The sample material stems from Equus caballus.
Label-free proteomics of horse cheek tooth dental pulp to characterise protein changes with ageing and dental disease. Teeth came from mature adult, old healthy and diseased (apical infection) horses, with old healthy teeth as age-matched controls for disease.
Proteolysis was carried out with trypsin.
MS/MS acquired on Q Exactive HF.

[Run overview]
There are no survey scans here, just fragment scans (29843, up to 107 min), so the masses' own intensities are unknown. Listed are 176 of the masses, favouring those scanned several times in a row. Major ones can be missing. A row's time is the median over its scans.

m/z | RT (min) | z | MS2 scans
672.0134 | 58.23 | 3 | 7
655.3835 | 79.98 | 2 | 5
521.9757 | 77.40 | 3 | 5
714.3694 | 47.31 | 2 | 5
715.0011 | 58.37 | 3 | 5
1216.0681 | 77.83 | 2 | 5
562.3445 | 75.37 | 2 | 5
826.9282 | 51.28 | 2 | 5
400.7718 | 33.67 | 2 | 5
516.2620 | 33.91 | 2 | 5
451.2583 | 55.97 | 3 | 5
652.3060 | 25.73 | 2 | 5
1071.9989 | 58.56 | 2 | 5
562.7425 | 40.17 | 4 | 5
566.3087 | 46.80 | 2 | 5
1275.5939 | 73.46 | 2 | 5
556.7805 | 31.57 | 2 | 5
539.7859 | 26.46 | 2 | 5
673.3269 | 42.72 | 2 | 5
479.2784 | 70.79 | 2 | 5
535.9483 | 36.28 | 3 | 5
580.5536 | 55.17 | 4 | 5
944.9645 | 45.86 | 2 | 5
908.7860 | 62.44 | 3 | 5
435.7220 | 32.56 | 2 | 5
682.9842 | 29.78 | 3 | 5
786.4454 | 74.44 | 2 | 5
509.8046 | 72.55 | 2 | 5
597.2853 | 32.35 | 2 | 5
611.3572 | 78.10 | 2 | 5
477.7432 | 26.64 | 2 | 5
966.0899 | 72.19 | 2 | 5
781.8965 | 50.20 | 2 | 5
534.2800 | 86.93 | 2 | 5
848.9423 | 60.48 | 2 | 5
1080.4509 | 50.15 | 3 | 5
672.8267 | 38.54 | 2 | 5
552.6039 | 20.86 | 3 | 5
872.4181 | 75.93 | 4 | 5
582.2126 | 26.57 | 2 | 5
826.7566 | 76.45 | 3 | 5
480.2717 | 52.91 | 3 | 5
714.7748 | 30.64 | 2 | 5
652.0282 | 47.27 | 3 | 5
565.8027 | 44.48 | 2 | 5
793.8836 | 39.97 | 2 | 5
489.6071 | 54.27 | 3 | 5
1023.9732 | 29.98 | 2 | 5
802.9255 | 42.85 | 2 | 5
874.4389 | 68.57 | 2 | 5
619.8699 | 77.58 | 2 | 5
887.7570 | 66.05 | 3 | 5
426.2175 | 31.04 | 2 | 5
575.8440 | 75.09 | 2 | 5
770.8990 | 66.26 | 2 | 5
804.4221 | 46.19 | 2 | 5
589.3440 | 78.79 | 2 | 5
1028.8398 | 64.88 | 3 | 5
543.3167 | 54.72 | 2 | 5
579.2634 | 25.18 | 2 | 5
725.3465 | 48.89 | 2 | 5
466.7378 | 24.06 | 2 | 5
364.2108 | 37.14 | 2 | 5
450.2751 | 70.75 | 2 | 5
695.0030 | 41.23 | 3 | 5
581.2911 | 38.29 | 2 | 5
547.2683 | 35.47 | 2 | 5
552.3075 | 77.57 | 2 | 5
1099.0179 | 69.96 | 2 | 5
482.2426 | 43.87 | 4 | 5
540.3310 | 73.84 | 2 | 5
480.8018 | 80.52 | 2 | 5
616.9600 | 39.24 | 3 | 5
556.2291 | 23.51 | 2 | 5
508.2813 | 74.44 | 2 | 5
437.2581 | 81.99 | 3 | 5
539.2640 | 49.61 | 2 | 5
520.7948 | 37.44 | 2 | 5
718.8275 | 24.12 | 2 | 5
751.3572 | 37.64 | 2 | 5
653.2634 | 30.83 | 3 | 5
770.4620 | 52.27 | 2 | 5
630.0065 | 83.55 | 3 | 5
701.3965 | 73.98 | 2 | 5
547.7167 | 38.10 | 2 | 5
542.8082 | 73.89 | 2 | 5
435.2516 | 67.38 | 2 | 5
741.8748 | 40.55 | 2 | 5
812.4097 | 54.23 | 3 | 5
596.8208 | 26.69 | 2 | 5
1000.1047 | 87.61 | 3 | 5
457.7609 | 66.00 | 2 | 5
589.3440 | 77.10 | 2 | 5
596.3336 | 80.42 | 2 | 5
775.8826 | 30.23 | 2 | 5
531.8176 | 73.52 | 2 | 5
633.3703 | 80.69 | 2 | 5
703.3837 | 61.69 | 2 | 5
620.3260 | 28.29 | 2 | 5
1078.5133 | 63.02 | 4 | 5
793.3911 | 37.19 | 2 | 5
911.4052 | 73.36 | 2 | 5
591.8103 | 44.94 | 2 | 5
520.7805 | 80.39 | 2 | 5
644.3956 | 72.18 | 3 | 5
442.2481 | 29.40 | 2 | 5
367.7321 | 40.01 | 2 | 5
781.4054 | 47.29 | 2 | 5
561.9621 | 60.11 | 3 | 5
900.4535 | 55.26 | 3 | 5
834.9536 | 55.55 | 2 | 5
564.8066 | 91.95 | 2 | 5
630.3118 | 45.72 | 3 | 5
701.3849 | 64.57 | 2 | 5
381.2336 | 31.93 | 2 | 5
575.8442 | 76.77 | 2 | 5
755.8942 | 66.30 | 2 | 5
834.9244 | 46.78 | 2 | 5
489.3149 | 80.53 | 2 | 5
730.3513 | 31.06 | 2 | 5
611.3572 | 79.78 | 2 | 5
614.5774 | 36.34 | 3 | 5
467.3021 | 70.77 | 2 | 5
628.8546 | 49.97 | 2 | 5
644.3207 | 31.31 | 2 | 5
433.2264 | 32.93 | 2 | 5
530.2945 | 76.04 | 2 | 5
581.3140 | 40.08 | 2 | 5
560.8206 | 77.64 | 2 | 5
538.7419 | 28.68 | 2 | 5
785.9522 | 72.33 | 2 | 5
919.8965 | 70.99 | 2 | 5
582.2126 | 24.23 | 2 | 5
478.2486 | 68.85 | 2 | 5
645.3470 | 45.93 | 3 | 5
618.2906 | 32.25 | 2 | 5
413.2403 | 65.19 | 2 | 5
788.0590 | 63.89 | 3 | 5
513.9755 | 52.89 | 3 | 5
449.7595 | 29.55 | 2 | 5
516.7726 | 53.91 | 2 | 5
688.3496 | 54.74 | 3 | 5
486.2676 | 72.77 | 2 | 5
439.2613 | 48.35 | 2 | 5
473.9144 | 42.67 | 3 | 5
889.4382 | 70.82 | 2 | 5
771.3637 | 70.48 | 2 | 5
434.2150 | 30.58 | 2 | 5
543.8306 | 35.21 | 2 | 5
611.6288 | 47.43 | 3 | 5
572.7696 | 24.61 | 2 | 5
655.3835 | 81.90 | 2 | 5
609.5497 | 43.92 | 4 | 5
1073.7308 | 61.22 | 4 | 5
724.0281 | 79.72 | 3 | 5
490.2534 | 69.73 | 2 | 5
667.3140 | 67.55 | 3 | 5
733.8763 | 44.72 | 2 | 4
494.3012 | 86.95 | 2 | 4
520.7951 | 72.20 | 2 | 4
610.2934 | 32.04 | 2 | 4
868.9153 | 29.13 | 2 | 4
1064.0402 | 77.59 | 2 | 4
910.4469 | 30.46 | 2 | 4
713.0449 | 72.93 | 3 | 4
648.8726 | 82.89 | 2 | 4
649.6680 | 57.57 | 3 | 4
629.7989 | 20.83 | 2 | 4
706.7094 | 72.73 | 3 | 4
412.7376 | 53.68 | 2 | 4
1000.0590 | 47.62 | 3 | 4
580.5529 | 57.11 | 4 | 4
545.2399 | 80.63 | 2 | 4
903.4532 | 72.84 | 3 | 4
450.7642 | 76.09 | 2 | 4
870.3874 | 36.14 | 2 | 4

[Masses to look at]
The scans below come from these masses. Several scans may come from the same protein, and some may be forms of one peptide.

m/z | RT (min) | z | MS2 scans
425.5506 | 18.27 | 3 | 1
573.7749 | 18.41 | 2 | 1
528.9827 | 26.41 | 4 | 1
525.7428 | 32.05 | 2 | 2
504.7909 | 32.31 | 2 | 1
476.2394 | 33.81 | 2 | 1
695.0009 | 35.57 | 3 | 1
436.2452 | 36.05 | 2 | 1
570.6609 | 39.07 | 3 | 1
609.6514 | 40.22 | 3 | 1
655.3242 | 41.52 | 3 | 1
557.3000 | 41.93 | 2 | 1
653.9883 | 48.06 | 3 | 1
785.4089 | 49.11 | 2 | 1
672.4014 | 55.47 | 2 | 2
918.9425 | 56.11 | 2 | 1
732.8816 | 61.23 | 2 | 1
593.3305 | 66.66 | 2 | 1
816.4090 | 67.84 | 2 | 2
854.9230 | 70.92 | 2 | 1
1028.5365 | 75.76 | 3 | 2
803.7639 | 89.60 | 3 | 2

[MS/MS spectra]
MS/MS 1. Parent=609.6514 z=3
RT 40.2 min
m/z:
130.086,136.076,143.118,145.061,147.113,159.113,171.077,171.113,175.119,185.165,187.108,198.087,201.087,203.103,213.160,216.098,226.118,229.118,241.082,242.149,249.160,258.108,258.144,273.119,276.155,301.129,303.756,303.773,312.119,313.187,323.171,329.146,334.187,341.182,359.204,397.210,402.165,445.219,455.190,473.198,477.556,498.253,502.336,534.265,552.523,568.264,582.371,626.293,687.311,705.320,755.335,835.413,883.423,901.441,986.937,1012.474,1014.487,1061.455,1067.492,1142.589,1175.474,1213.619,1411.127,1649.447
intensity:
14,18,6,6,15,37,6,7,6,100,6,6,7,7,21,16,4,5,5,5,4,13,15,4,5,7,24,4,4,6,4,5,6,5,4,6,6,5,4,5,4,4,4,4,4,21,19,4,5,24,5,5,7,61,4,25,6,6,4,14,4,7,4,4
Peak assignments: 147.113 [y1 +K], 276.155 [y2 +E], 203.103 [y3^2 +E], 568.264 [y4 +Y], 705.320 [y5 +H], 901.441 [y7 +PV], 1142.589 [y9 +LQ], 1213.619 [y10 +A], 213.160 [b2 +VL], 130.086 [y1-NH3], 258.144 [y2-H2O], 687.311 [y5-H2O], 883.423 [y7-H2O], 1012.474 [y8-NH3], 185.165 [a2], 143.118 [internal LG-CO], 145.061 [internal GS], 171.113 [internal LG], 198.087 [internal SQ-H2O], 201.087 [internal EA], 216.098 [internal SQ], 226.118 [internal QP], 242.149 [internal LQ], 258.108 [internal QE], 273.119 [internal GSQ], 301.129 [internal HY], 313.187 [internal ALQ], 329.146 [internal QEA], 334.187 [internal PVH], 402.165 [internal GSQE], 626.293 [internal PVHYE], 755.335 [internal PVHYEE], 136.076 [Y immonium]
Candidate: VLGSQEALQPVHYEEK (near certain)
Protein: Amine oxidase [flavin-containing] A (MAOA, Q5NU32)

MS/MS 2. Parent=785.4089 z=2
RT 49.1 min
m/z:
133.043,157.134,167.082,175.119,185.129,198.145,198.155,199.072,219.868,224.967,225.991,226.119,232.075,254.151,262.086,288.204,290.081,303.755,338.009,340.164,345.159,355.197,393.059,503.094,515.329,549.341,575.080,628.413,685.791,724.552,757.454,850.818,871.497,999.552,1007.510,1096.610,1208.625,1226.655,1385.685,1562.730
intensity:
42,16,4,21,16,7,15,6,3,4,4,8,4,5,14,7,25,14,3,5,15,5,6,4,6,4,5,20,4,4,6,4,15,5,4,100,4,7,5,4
Peak assignments: 175.119 [y1 +R], 288.204 [y2 +L], 515.329 [y4 +NL], 628.413 [y5 +I], 757.454 [y6 +E], 871.497 [y7 +N], 999.552 [y8 +Q], 1096.610 [y9 +P], 1385.685 [y11 +C[Carbamidomethyl]E], 185.129 [b2 +IA], 345.159 [b3 +C[Carbamidomethyl]], 1208.625 [y10-NH3], 157.134 [a2], 226.119 [internal PQ], 232.075 [internal AC[Carbamidomethyl]], 262.086 [internal C[Carbamidomethyl]E-CO], 290.081 [internal C[Carbamidomethyl]E], 340.164 [internal PQN], 133.043 [C(cam) immonium]
Candidate: IAC[Carbamidomethyl]EPQNEINLLR (near certain)
Protein: Integrin alpha-6 (ITGA6, A0A9L0SUH9)

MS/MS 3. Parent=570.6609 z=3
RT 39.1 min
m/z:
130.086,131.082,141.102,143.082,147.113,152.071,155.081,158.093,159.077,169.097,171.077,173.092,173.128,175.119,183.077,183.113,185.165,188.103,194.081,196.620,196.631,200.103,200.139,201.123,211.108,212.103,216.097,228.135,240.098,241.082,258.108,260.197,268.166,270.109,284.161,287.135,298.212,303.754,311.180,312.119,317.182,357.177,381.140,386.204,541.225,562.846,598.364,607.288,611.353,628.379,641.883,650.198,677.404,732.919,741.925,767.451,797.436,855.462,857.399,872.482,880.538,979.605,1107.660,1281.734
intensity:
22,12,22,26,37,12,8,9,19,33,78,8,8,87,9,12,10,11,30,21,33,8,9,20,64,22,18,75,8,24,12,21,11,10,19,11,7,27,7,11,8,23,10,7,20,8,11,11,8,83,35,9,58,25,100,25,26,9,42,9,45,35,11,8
Peak assignments: 175.119 [y1 +R], 628.379 [y6], 562.846 [y10^2], 598.364 [y11^2 +A], 641.883 [y12^2 +S], 677.404 [y13^2 +A], 741.925 [y14^2 +E], 228.135 [b2 +VQ], 357.177 [b3 +E], 158.093 [y1-NH3], 611.353 [y6-NH3], 767.451 [y7-NH3], 880.538 [y8-NH3], 979.605 [y9-NH3], 1107.660 [y10-NH3], 732.919 [y14-H2O^2], 797.436 [y15-NH3^2], 211.108 [b2-NH3], 200.139 [a2], 131.082 [internal AS-CO], 155.081 [internal PG], 159.077 [internal AS], 173.128 [internal SL-CO], 183.113 [internal SL-H2O], 200.103 [internal AQ], 201.123 [internal SL], 240.098 [internal QE-H2O], 258.108 [internal QE], 287.135 [internal SAQ], 386.204 [internal SAQV]
Candidate: VQEASAQVLRPGVSLR (very likely)
Protein: Alpha-1-B glycoprotein (A1BG, F6VJR6)

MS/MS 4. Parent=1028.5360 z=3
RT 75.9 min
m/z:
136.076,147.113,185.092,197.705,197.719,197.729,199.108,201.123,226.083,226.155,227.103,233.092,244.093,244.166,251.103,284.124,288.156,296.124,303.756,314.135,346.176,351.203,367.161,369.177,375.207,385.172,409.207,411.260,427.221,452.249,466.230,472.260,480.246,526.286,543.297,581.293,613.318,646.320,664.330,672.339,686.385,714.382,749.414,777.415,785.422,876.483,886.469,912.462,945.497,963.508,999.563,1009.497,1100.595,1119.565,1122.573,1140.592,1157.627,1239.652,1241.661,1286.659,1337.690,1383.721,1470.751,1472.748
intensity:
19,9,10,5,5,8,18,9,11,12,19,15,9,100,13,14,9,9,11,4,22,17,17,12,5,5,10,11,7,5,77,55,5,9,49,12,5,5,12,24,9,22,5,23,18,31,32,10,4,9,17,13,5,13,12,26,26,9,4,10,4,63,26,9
Peak assignments: 147.113 [y1 +K], 876.483 [y7], 1241.661 [y10 +DLH], 886.469 [y16^2], 1140.592 [y21^2], 201.123 [b2 +SL], 351.203 [b4-H2O], 244.166 [a3], 284.124 [internal PAD]
Candidate: SLAPHHASPDQPAPPAPPADLHREKTQSK at M+3 (long shot) / QPNIQVPEILVTEEPDRLDTEPEPPPK at M+3 (long shot)

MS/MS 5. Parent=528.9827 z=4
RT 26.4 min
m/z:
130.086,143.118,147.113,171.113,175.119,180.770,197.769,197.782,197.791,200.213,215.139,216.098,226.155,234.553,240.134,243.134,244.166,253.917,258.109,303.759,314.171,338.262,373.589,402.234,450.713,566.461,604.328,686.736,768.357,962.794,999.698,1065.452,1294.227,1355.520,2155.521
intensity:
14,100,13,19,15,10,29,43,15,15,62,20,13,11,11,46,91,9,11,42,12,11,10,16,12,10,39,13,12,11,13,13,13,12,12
Peak assignments: 147.113 [y1 +K], 244.166 [y2 +P], 402.234 [y4 +SA], 768.357 [y8], 1065.452 [y10 +HC[Carbamidomethyl]], 243.134 [b2 +LE], 314.171 [b3 +A], 130.086 [y1-NH3], 226.155 [y2-H2O], 215.139 [a2]
Candidate: LEAVSQSSDMHC[Carbamidomethyl]GHGDSAPK (very likely)
Protein: Adenylyl cyclase-associated protein (A0A9L0R5P4)

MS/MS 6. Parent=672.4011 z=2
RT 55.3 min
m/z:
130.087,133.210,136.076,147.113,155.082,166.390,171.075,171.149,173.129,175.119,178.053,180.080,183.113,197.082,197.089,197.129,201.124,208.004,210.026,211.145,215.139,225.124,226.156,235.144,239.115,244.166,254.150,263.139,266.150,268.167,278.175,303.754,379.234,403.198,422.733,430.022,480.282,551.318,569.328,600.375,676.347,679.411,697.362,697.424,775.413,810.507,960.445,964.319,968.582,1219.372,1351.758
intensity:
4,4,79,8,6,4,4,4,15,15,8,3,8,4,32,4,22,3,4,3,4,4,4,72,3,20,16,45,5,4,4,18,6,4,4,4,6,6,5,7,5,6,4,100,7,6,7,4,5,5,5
Peak assignments: 147.113 [y1 +K], 600.375 [y6], 697.424 [y7 +P], 810.507 [y8 +I], 968.582 [y10 +SA], 263.139 [b2 +YV], 130.087 [y1-NH3], 201.124 [y2-NH3], 679.411 [y7-H2O], 235.144 [a2], 197.129 [internal LT-H2O], 211.145 [internal IP], 215.139 [internal LT], 266.150 [internal PPA], 379.234 [internal AIPP], 480.282 [internal PPALT], 551.318 [internal PPALTA], 136.076 [Y immonium]
Candidate: YVISAIPPALTAK (near certain)
Protein: Amine oxidase [flavin-containing] A (MAOA, Q5NU32)

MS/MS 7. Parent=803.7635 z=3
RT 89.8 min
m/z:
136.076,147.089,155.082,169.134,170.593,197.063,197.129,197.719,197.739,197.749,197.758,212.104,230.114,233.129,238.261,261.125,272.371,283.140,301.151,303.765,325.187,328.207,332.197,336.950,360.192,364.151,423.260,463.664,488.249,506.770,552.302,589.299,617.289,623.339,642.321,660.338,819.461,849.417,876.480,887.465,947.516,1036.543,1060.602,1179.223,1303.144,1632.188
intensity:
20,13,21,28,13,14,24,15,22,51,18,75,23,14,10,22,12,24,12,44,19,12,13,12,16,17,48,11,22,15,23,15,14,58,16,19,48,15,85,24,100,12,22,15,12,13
Peak assignments: 423.260 [y3 +YLK], 552.302 [y4 +E], 623.339 [y5 +A], 819.461 [y7 +PV], 876.480 [y8 +G], 947.516 [y9 +A], 1060.602 [y10 +L], 230.114 [b3 +AGT], 301.151 [b4 +A], 660.338 [b7 +PYV], 887.465 [b9 +QV], 212.104 [b3-H2O], 283.140 [b4-H2O], 642.321 [b7-H2O], 155.082 [internal GP], 169.134 [internal PV-CO], 197.129 [internal PV], 233.129 [internal PY-CO], 261.125 [internal PY], 325.187 [internal AGPV], 360.192 [internal PYV], 364.151 [internal AEY], 488.249 [internal PYVQ], 136.076 [Y immonium]
Candidate: AGTAPYVQVFDSLLAGPVAEYLK (near certain)
Protein: Adenylyl cyclase-associated protein (A0A9L0R5P4)

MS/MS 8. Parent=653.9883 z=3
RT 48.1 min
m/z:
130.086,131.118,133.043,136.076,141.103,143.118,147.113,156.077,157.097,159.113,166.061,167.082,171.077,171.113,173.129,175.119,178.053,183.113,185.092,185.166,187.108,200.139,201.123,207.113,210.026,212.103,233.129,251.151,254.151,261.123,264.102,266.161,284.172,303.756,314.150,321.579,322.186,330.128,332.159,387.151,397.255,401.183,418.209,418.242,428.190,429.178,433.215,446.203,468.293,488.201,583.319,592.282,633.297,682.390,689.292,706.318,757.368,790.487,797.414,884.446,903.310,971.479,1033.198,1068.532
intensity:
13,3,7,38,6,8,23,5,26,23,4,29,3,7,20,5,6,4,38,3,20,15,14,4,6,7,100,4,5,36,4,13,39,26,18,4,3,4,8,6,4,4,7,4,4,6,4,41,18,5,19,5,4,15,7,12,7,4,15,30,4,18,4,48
Peak assignments: 147.113 [y1 +K], 284.172 [y2 +H], 397.255 [y3 +L], 468.293 [y4 +A], 583.319 [y5 +D], 682.390 [y6 +V], 797.414 [y7 +D], 884.446 [y8 +S], 971.479 [y9 +S], 1068.532 [y10 +P], 757.368 [y14^2], 187.108 [b2 +VS], 130.086 [y1-NH3], 266.161 [y2-H2O], 159.113 [a2], 314.150 [internal PSF-H2O], 322.186 [internal ALH], 330.128 [internal DVD], 332.159 [internal PSF], 387.151 [internal PSSD], 446.203 [internal PSFN], 706.318 [internal PYPSFN], 136.076 [Y immonium]
Candidate: VSPYPSFNPSSDVDALHK (near certain)
Protein: Annexin A1 (ANXA1, Q8HZM6)

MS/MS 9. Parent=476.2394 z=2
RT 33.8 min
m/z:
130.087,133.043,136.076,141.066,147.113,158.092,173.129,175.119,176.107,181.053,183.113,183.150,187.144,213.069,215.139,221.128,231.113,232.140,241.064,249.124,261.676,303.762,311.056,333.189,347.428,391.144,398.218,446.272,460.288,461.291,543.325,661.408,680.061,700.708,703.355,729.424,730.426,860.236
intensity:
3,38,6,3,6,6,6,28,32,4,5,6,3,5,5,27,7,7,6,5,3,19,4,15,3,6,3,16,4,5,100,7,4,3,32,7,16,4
Peak assignments: 175.119 [y1 +R], 232.140 [y2 +G], 333.189 [y3 +T], 446.272 [y4 +L], 543.325 [y5 +P], 703.355 [y6 +C[Carbamidomethyl]], 249.124 [b2 +FT], 158.092 [y1-NH3], 231.113 [b2-H2O], 391.144 [b3-H2O], 221.128 [a2], 187.144 [internal LT-CO], 215.139 [internal LT], 133.043 [C(cam) immonium]
Candidate: FTC[Carbamidomethyl]PLTGR (near certain)
Protein: Beta-2-glycoprotein 1 (APOH, F6Z041)

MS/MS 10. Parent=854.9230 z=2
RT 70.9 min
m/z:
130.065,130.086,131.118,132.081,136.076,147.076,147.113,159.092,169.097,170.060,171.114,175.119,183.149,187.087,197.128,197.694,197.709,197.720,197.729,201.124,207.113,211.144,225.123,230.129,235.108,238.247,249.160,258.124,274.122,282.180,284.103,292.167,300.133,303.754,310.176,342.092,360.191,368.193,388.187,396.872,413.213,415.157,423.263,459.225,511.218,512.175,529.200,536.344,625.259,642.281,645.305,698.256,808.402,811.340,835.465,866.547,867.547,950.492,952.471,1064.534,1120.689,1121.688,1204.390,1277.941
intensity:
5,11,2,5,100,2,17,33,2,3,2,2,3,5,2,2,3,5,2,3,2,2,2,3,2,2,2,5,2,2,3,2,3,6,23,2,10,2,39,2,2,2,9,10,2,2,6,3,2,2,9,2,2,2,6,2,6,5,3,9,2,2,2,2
Peak assignments: 147.113 [y1 +K], 310.176 [y2 +Y], 423.263 [y3 +I], 536.344 [y4 +I], 835.465 [y7 +GNQ], 950.492 [y8 +D], 1064.534 [y9 +N], 225.123 [b2 +[Gln->pyro-Glu]-QL], 388.187 [b3 +Y], 459.225 [b4 +A], 645.305 [b5 +W], 130.086 [y1-NH3], 292.167 [y2-H2O], 207.113 [b2-H2O], 197.128 [a2], 360.191 [a3], 230.129 [internal AW-CO], 235.108 [internal YA], 258.124 [internal AW], 300.133 [internal GNQ], 413.213 [internal GNQI], 415.157 [internal DGNQ], 136.076 [Y immonium], 159.092 [W immonium]
Candidate: [Gln->pyro-Glu]-QLYAWNDGNQIIYK (near certain)
Protein: Olfactomedin like 1 (OLFML1, F6QLR9)

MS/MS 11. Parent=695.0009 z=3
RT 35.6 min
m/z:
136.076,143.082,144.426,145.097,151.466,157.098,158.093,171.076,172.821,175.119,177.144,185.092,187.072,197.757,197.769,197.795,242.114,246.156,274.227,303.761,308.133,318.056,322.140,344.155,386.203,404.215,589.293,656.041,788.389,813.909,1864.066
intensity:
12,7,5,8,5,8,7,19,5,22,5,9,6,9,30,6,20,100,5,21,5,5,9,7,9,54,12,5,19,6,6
Peak assignments: no assignments
Candidate: none found

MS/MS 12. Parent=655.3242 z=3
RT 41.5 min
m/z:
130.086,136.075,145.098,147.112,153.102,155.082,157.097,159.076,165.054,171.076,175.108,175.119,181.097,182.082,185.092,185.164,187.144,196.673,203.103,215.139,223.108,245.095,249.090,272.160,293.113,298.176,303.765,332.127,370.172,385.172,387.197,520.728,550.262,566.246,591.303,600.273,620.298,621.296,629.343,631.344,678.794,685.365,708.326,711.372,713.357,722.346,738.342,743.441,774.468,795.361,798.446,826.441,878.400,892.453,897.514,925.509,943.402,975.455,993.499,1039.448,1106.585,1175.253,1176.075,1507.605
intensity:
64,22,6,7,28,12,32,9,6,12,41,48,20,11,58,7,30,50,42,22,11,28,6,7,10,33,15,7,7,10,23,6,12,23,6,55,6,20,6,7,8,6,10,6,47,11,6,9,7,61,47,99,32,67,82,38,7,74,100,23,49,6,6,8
Peak assignments: 175.119 [y1 +R], 387.197 [y3 +PD], 550.262 [y4 +Y], 621.296 [y5 +A], 708.326 [y6 +S], 795.361 [y7 +S], 1039.448 [y9 +PM[Oxidation]], 600.273 [b5], 713.357 [b6 +L], 826.441 [b7 +L], 925.509 [b8 +V], 370.172 [y3-NH3], 878.400 [y8-CH4SO], 975.455 [y9-CH4SO], 620.298 [b11-NH3^2], 685.365 [a6], 798.446 [a7], 897.514 [a8], 332.127 [internal PM[Oxidation]S], 136.075 [Y immonium]
Candidate: RGEQELLVPM[Oxidation]SSAYPDR (near certain)
Protein: Alpha-1-B glycoprotein (A1BG, F6VJR6)

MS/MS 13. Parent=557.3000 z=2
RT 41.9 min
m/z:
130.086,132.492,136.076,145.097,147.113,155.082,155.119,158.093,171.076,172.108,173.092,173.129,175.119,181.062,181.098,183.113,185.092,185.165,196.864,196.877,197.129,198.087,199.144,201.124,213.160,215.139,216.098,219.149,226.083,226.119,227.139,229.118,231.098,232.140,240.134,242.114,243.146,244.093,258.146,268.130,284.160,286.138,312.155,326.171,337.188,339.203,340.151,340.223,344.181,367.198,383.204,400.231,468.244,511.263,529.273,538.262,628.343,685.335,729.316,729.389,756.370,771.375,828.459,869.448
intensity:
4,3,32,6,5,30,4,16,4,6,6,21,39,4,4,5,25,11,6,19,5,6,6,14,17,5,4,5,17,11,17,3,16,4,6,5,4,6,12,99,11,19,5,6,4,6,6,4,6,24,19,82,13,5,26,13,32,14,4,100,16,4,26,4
Peak assignments: 175.119 [y1 +R], 232.140 [y2 +G], 400.231 [y4 +PA], 529.273 [y5 +E], 628.343 [y6 +V], 729.389 [y7 +T], 828.459 [y8 +V], 185.092 [b2 +[Acetyl]-AA], 286.138 [b3 +T], 158.093 [y1-NH3], 383.204 [y4-NH3], 511.263 [y5-H2O], 268.130 [b3-H2O], 367.198 [b4-H2O], 468.244 [b5-H2O], 258.146 [a3], 145.097 [internal AT-CO], 155.082 [internal AT-H2O], 173.092 [internal AT], 173.129 [internal TV-CO], 183.113 [internal TV-H2O], 201.124 [internal TV], 226.119 [internal PAG], 229.118 [internal VE], 326.171 [internal VEP]
Candidate: [Acetyl]-AATVTVEPAGR (near certain)
Protein: Acyl-CoA thioesterase 4 (ACOT4, F6ULK6)

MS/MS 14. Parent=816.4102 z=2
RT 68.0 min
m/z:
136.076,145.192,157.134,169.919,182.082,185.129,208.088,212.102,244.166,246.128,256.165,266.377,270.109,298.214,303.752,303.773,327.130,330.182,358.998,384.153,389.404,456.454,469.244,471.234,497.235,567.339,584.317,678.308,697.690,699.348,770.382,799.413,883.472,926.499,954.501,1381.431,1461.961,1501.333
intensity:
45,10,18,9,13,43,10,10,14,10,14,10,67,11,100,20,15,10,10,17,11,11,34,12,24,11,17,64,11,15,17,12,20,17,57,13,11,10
Peak assignments: 182.082 [y1 +Y], 678.308 [y7], 471.234 [b4], 584.317 [b5 +L], 699.348 [b6 +D], 770.382 [b7 +A], 883.472 [b8 +L], 954.501 [b9 +A], 256.165 [internal ALA], 270.109 [internal PGD], 327.130 [internal PGDG], 384.153 [internal PGDGG], 497.235 [internal PGDGGL], 136.076 [Y immonium]
Candidate: VSFHLDALAPGDGGLY (very likely)
Protein: Alpha-1-B glycoprotein (A1BG, F6VJR6)

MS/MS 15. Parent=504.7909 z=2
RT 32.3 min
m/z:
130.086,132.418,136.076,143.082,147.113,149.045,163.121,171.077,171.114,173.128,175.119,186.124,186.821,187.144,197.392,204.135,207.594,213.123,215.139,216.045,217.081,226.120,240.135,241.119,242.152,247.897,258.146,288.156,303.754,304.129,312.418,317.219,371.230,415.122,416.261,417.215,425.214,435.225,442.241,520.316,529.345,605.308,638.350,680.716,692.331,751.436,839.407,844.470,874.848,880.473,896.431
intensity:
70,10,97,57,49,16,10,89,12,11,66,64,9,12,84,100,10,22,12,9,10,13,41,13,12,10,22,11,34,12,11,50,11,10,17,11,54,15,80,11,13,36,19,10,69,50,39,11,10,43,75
Peak assignments: 147.113 [y1 +K], 204.135 [y2 +G], 317.219 [y3 +I], 638.350 [y6 +SSF], 751.436 [y7 +L], 880.473 [y8 +E], 258.146 [b2 +KE], 371.230 [b3 +L], 130.086 [y1-NH3], 186.124 [y2-H2O], 240.135 [b2-H2O], 241.119 [b2-NH3], 288.156 [internal LSS], 435.225 [internal LSSF]
Candidate: KELSSFIGK (near certain)
Protein: Vitamin D-binding protein (GC, F6T0P6)

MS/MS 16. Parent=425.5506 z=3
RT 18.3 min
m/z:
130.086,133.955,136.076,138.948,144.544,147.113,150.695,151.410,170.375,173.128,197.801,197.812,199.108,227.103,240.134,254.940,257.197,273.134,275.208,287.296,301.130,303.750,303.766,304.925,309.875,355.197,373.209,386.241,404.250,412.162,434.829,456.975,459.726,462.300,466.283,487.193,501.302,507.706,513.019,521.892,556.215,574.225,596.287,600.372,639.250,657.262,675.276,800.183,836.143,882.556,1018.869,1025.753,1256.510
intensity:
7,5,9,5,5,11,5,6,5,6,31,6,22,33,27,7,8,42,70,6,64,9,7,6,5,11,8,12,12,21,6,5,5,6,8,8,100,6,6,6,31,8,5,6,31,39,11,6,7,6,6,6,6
Peak assignments: 147.113 [y1 +K], 275.208 [y2 +K], 404.250 [y3 +E], 501.302 [y4 +P], 600.372 [y5 +V], 301.130 [b2 +HY], 487.193 [b4 +EG], 574.225 [b5 +S], 675.276 [b6 +T], 130.086 [y1-NH3], 257.197 [y2-H2O], 386.241 [y3-H2O], 412.162 [b3-H2O], 556.215 [b5-H2O], 657.262 [b6-H2O], 273.134 [a2], 199.108 [internal PE-CO], 227.103 [internal PE], 355.197 [internal PEK], 136.076 [Y immonium]
Candidate: HYEGSTVPEKK (near certain)
Protein: Haptoglobin (LOC100067869, F6XWM5)

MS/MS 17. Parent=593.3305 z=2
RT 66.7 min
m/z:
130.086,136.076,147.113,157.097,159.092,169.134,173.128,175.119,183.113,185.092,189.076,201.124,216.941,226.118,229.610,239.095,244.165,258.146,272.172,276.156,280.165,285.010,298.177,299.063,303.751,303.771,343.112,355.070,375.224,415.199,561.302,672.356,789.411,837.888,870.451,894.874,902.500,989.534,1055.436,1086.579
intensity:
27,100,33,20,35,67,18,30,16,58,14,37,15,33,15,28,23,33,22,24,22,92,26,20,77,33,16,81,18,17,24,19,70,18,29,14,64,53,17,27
Peak assignments: 147.113 [y1 +K], 276.156 [y2 +Q[Deamidated]], 375.224 [y3 +V], 561.302 [y4 +W], 789.411 [y6 +LD], 902.500 [y7 +I], 989.534 [y8 +S], 1086.579 [y9 +P], 130.086 [y1-NH3], 258.146 [y2-H2O], 169.134 [a2], 280.165 [internal PSI-H2O], 298.177 [internal PSI], 415.199 [internal LDW], 159.092 [W immonium]
Candidate: VPSILDWVQ[Deamidated]K (near certain)
Protein: Haptoglobin (LOC100067869, F6XWM5)

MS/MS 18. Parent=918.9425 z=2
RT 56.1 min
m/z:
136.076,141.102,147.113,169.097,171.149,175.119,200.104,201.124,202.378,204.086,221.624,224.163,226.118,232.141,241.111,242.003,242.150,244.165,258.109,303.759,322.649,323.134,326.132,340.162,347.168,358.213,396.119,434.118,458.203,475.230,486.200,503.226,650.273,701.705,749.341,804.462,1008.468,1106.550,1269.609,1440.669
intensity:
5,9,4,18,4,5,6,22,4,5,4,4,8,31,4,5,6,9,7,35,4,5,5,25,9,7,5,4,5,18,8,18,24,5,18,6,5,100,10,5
Peak assignments: 175.119 [y1 +R], 232.141 [y2 +G], 347.168 [y3 +D], 650.273 [y6 +TSD], 749.341 [y7 +V], 1106.550 [y10 +PFI], 1269.609 [y11 +Y], 1440.669 [y13 +GN], 201.124 [a2], 141.102 [internal PA-CO], 169.097 [internal PA], 226.118 [internal PAG], 340.162 [internal PAGN], 358.213 [internal PFI], 503.226 [internal PAGNY], 136.076 [Y immonium]
Candidate: EVPAGNYPFIVTSDDGR (near certain)
Protein: 5'-nucleotidase (NT5E, A0A3Q2H8Y8)

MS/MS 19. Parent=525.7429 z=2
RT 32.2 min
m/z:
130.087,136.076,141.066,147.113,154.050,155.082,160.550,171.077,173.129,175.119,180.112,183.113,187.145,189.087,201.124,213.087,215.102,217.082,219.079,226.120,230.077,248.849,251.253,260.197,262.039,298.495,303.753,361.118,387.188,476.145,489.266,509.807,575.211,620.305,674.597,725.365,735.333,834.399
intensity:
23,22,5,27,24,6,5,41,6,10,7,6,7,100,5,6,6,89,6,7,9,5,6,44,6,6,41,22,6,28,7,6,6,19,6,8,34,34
Peak assignments: 147.113 [y1 +K], 260.197 [y2 +I], 489.266 [y4 +ND], 620.305 [y5 +M], 735.333 [y6 +D], 834.399 [y7 +V], 217.082 [b2 +SE], 130.087 [y1-NH3], 189.087 [a2], 215.102 [internal VD], 230.077 [internal ND], 361.118 [internal DMN], 476.145 [internal DMND]
Candidate: SEVDMNDIK (near certain)
Protein: Annexin A1 (ANXA1, Q8HZM6)

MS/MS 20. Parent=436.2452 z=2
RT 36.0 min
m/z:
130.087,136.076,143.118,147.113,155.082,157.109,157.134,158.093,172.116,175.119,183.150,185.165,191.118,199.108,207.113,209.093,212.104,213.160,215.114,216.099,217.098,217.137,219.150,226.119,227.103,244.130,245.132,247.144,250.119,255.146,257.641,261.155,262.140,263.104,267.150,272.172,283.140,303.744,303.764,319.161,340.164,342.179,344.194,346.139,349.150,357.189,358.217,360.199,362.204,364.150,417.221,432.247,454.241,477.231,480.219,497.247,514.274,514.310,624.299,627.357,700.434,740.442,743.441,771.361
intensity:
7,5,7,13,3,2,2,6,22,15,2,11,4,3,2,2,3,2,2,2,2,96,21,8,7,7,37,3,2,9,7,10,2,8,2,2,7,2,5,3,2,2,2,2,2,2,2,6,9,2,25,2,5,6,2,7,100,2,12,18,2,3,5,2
Peak assignments: 175.119 [y1 +R], 360.199 [y4 +GAG], 417.221 [y5 +G], 514.274 [y6 +P], 257.641 [y6^2], 627.357 [y7 +L], 740.442 [y8 +L], 245.132 [b2 +ML], 358.217 [b3 +L], 157.109 [y1-H2O], 158.093 [y1-NH3], 215.114 [y2-NH3], 497.247 [y6-NH3], 217.137 [a2], 155.082 [internal PG], 212.104 [internal PGG], 283.140 [internal PGGA], 340.164 [internal PGGAG]
Candidate: MLLPGGAGR (near certain)
Protein: Olfactomedin like 1 (OLFML1, F6QLR9)

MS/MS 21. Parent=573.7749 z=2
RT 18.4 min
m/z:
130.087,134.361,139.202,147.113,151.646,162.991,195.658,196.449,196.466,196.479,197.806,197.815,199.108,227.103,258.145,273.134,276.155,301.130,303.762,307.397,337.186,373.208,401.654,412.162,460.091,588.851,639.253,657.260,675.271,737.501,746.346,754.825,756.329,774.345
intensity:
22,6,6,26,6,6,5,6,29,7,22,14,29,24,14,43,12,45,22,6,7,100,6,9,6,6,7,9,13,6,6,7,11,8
Relative to scan 16, the neutral mass is about 128.09 Da lighter. Shared peaks include that scan's b2, b6 and y1. Shifted by that mass: scan 16's y3 to 276.155 (y2 here), y4 to 373.208 (y3 here).
Peak assignments: 147.113 [y1 +K], 276.155 [y2 +E], 373.208 [y3 +P], 301.130 [b2 +HY], 675.271 [b6], 774.345 [b7 +V], 130.087 [y1-NH3], 258.145 [y2-H2O], 412.162 [b3-H2O], 657.260 [b6-H2O], 756.329 [b7-H2O], 273.134 [a2], 746.346 [a7], 199.108 [internal PE-CO], 227.103 [internal PE]
Candidate: HYEGSTVPEK (near certain)
Protein: Haptoglobin (LOC100067869, F6XWM5)

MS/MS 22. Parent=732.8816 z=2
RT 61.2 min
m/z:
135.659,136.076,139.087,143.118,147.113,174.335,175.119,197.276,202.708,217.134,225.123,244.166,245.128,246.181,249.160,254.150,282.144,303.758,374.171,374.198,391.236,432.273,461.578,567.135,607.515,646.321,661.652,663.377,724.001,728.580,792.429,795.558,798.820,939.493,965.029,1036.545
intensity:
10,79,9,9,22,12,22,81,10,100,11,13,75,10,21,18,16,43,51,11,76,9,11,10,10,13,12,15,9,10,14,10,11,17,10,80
Peak assignments: 147.113 [y1 +K], 391.236 [y3 +PF], 663.377 [y6 +SGK], 792.429 [y7 +E], 939.493 [y8 +F], 1036.545 [y9 +P], 282.144 [b3 +[Gln->pyro-Glu]-QAV], 254.150 [a3], 374.171 [internal PFE], 646.321 [internal PFESGK]
Candidate: [Gln->pyro-Glu]-QAVFPFESGKPFK (near certain)
Protein: Galectin (LGALS3, A0A3Q2GXQ7)

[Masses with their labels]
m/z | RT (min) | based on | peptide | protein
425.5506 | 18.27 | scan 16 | HYEGSTVPEKK | Haptoglobin (F6XWM5)
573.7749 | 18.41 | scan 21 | HYEGSTVPEK | Haptoglobin (F6XWM5)
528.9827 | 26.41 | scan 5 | LEAVSQSSDMHC[Carbamidomethyl]GHGDSAPK | Adenylyl cyclase-associated protein (A0A9L0R5P4)
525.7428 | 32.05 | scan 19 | SEVDMNDIK | ANXA1
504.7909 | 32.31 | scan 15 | KELSSFIGK | Vitamin D-binding protein (F6T0P6)
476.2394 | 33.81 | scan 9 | FTC[Carbamidomethyl]PLTGR | APOH
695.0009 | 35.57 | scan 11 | unlabelled | -
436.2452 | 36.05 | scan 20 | MLLPGGAGR | OLFML1
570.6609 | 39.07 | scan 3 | VQEASAQVLRPGVSLR | A1BG
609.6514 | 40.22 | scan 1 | VLGSQEALQPVHYEEK | MAOA
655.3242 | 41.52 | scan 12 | RGEQELLVPM[Oxidation]SSAYPDR | A1BG
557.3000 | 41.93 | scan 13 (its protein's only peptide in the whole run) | [Acetyl]-AATVTVEPAGR | ACOT4 (rests on one peptide)
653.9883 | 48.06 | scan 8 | VSPYPSFNPSSDVDALHK | ANXA1
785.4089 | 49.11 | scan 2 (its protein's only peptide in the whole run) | IAC[Carbamidomethyl]EPQNEINLLR | ITGA6 (rests on one peptide)
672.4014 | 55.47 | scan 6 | YVISAIPPALTAK | MAOA
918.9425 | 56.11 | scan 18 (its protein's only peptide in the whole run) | EVPAGNYPFIVTSDDGR | NT5E (rests on one peptide)
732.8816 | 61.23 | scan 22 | [Gln->pyro-Glu]-QAVFPFESGKPFK | LGALS3
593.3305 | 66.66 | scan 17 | VPSILDWVQ[Deamidated]K | Haptoglobin (F6XWM5)
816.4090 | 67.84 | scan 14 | VSFHLDALAPGDGGLY | A1BG
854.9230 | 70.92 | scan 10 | [Gln->pyro-Glu]-QLYAWNDGNQIIYK | OLFML1
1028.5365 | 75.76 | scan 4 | SLAPHHASPDQPAPPAPPADLHREKTQSK at M+3 (only a guess) | -
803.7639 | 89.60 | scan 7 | AGTAPYVQVFDSLLAGPVAEYLK | Adenylyl cyclase-associated protein (A0A9L0R5P4)

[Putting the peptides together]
- Scans 1 and 6: 2 peptides of Amine oxidase [flavin-containing] A (MAOA, Q5NU32). These scans cover residues 268-280 and 380-395 of its 527 residues.
- Scans 3, 12 and 14: 3 peptides of Alpha-1-B glycoprotein (A1BG, F6VJR6). These scans cover residues 217-232 and 248-280 of its 506 residues.
- Scans 5 and 7: 2 peptides of Adenylyl cyclase-associated protein (A0A9L0R5P4). These scans cover residues 35-77 of its 492 residues.
- Scans 8 and 19: 2 peptides of Annexin A1 (ANXA1, Q8HZM6). These scans cover residues 36-53 and 304-312 of its 346 residues.
- Scans 10 and 20: 2 peptides of Olfactomedin like 1 (OLFML1, F6QLR9). These scans cover residues 263-271 and 392-405 of its 415 residues.
- Scans 16, 17 and 21: 3 peptides of Haptoglobin (LOC100067869, F6XWM5). These scans cover residues 272-282 and 352-361 of its 366 residues.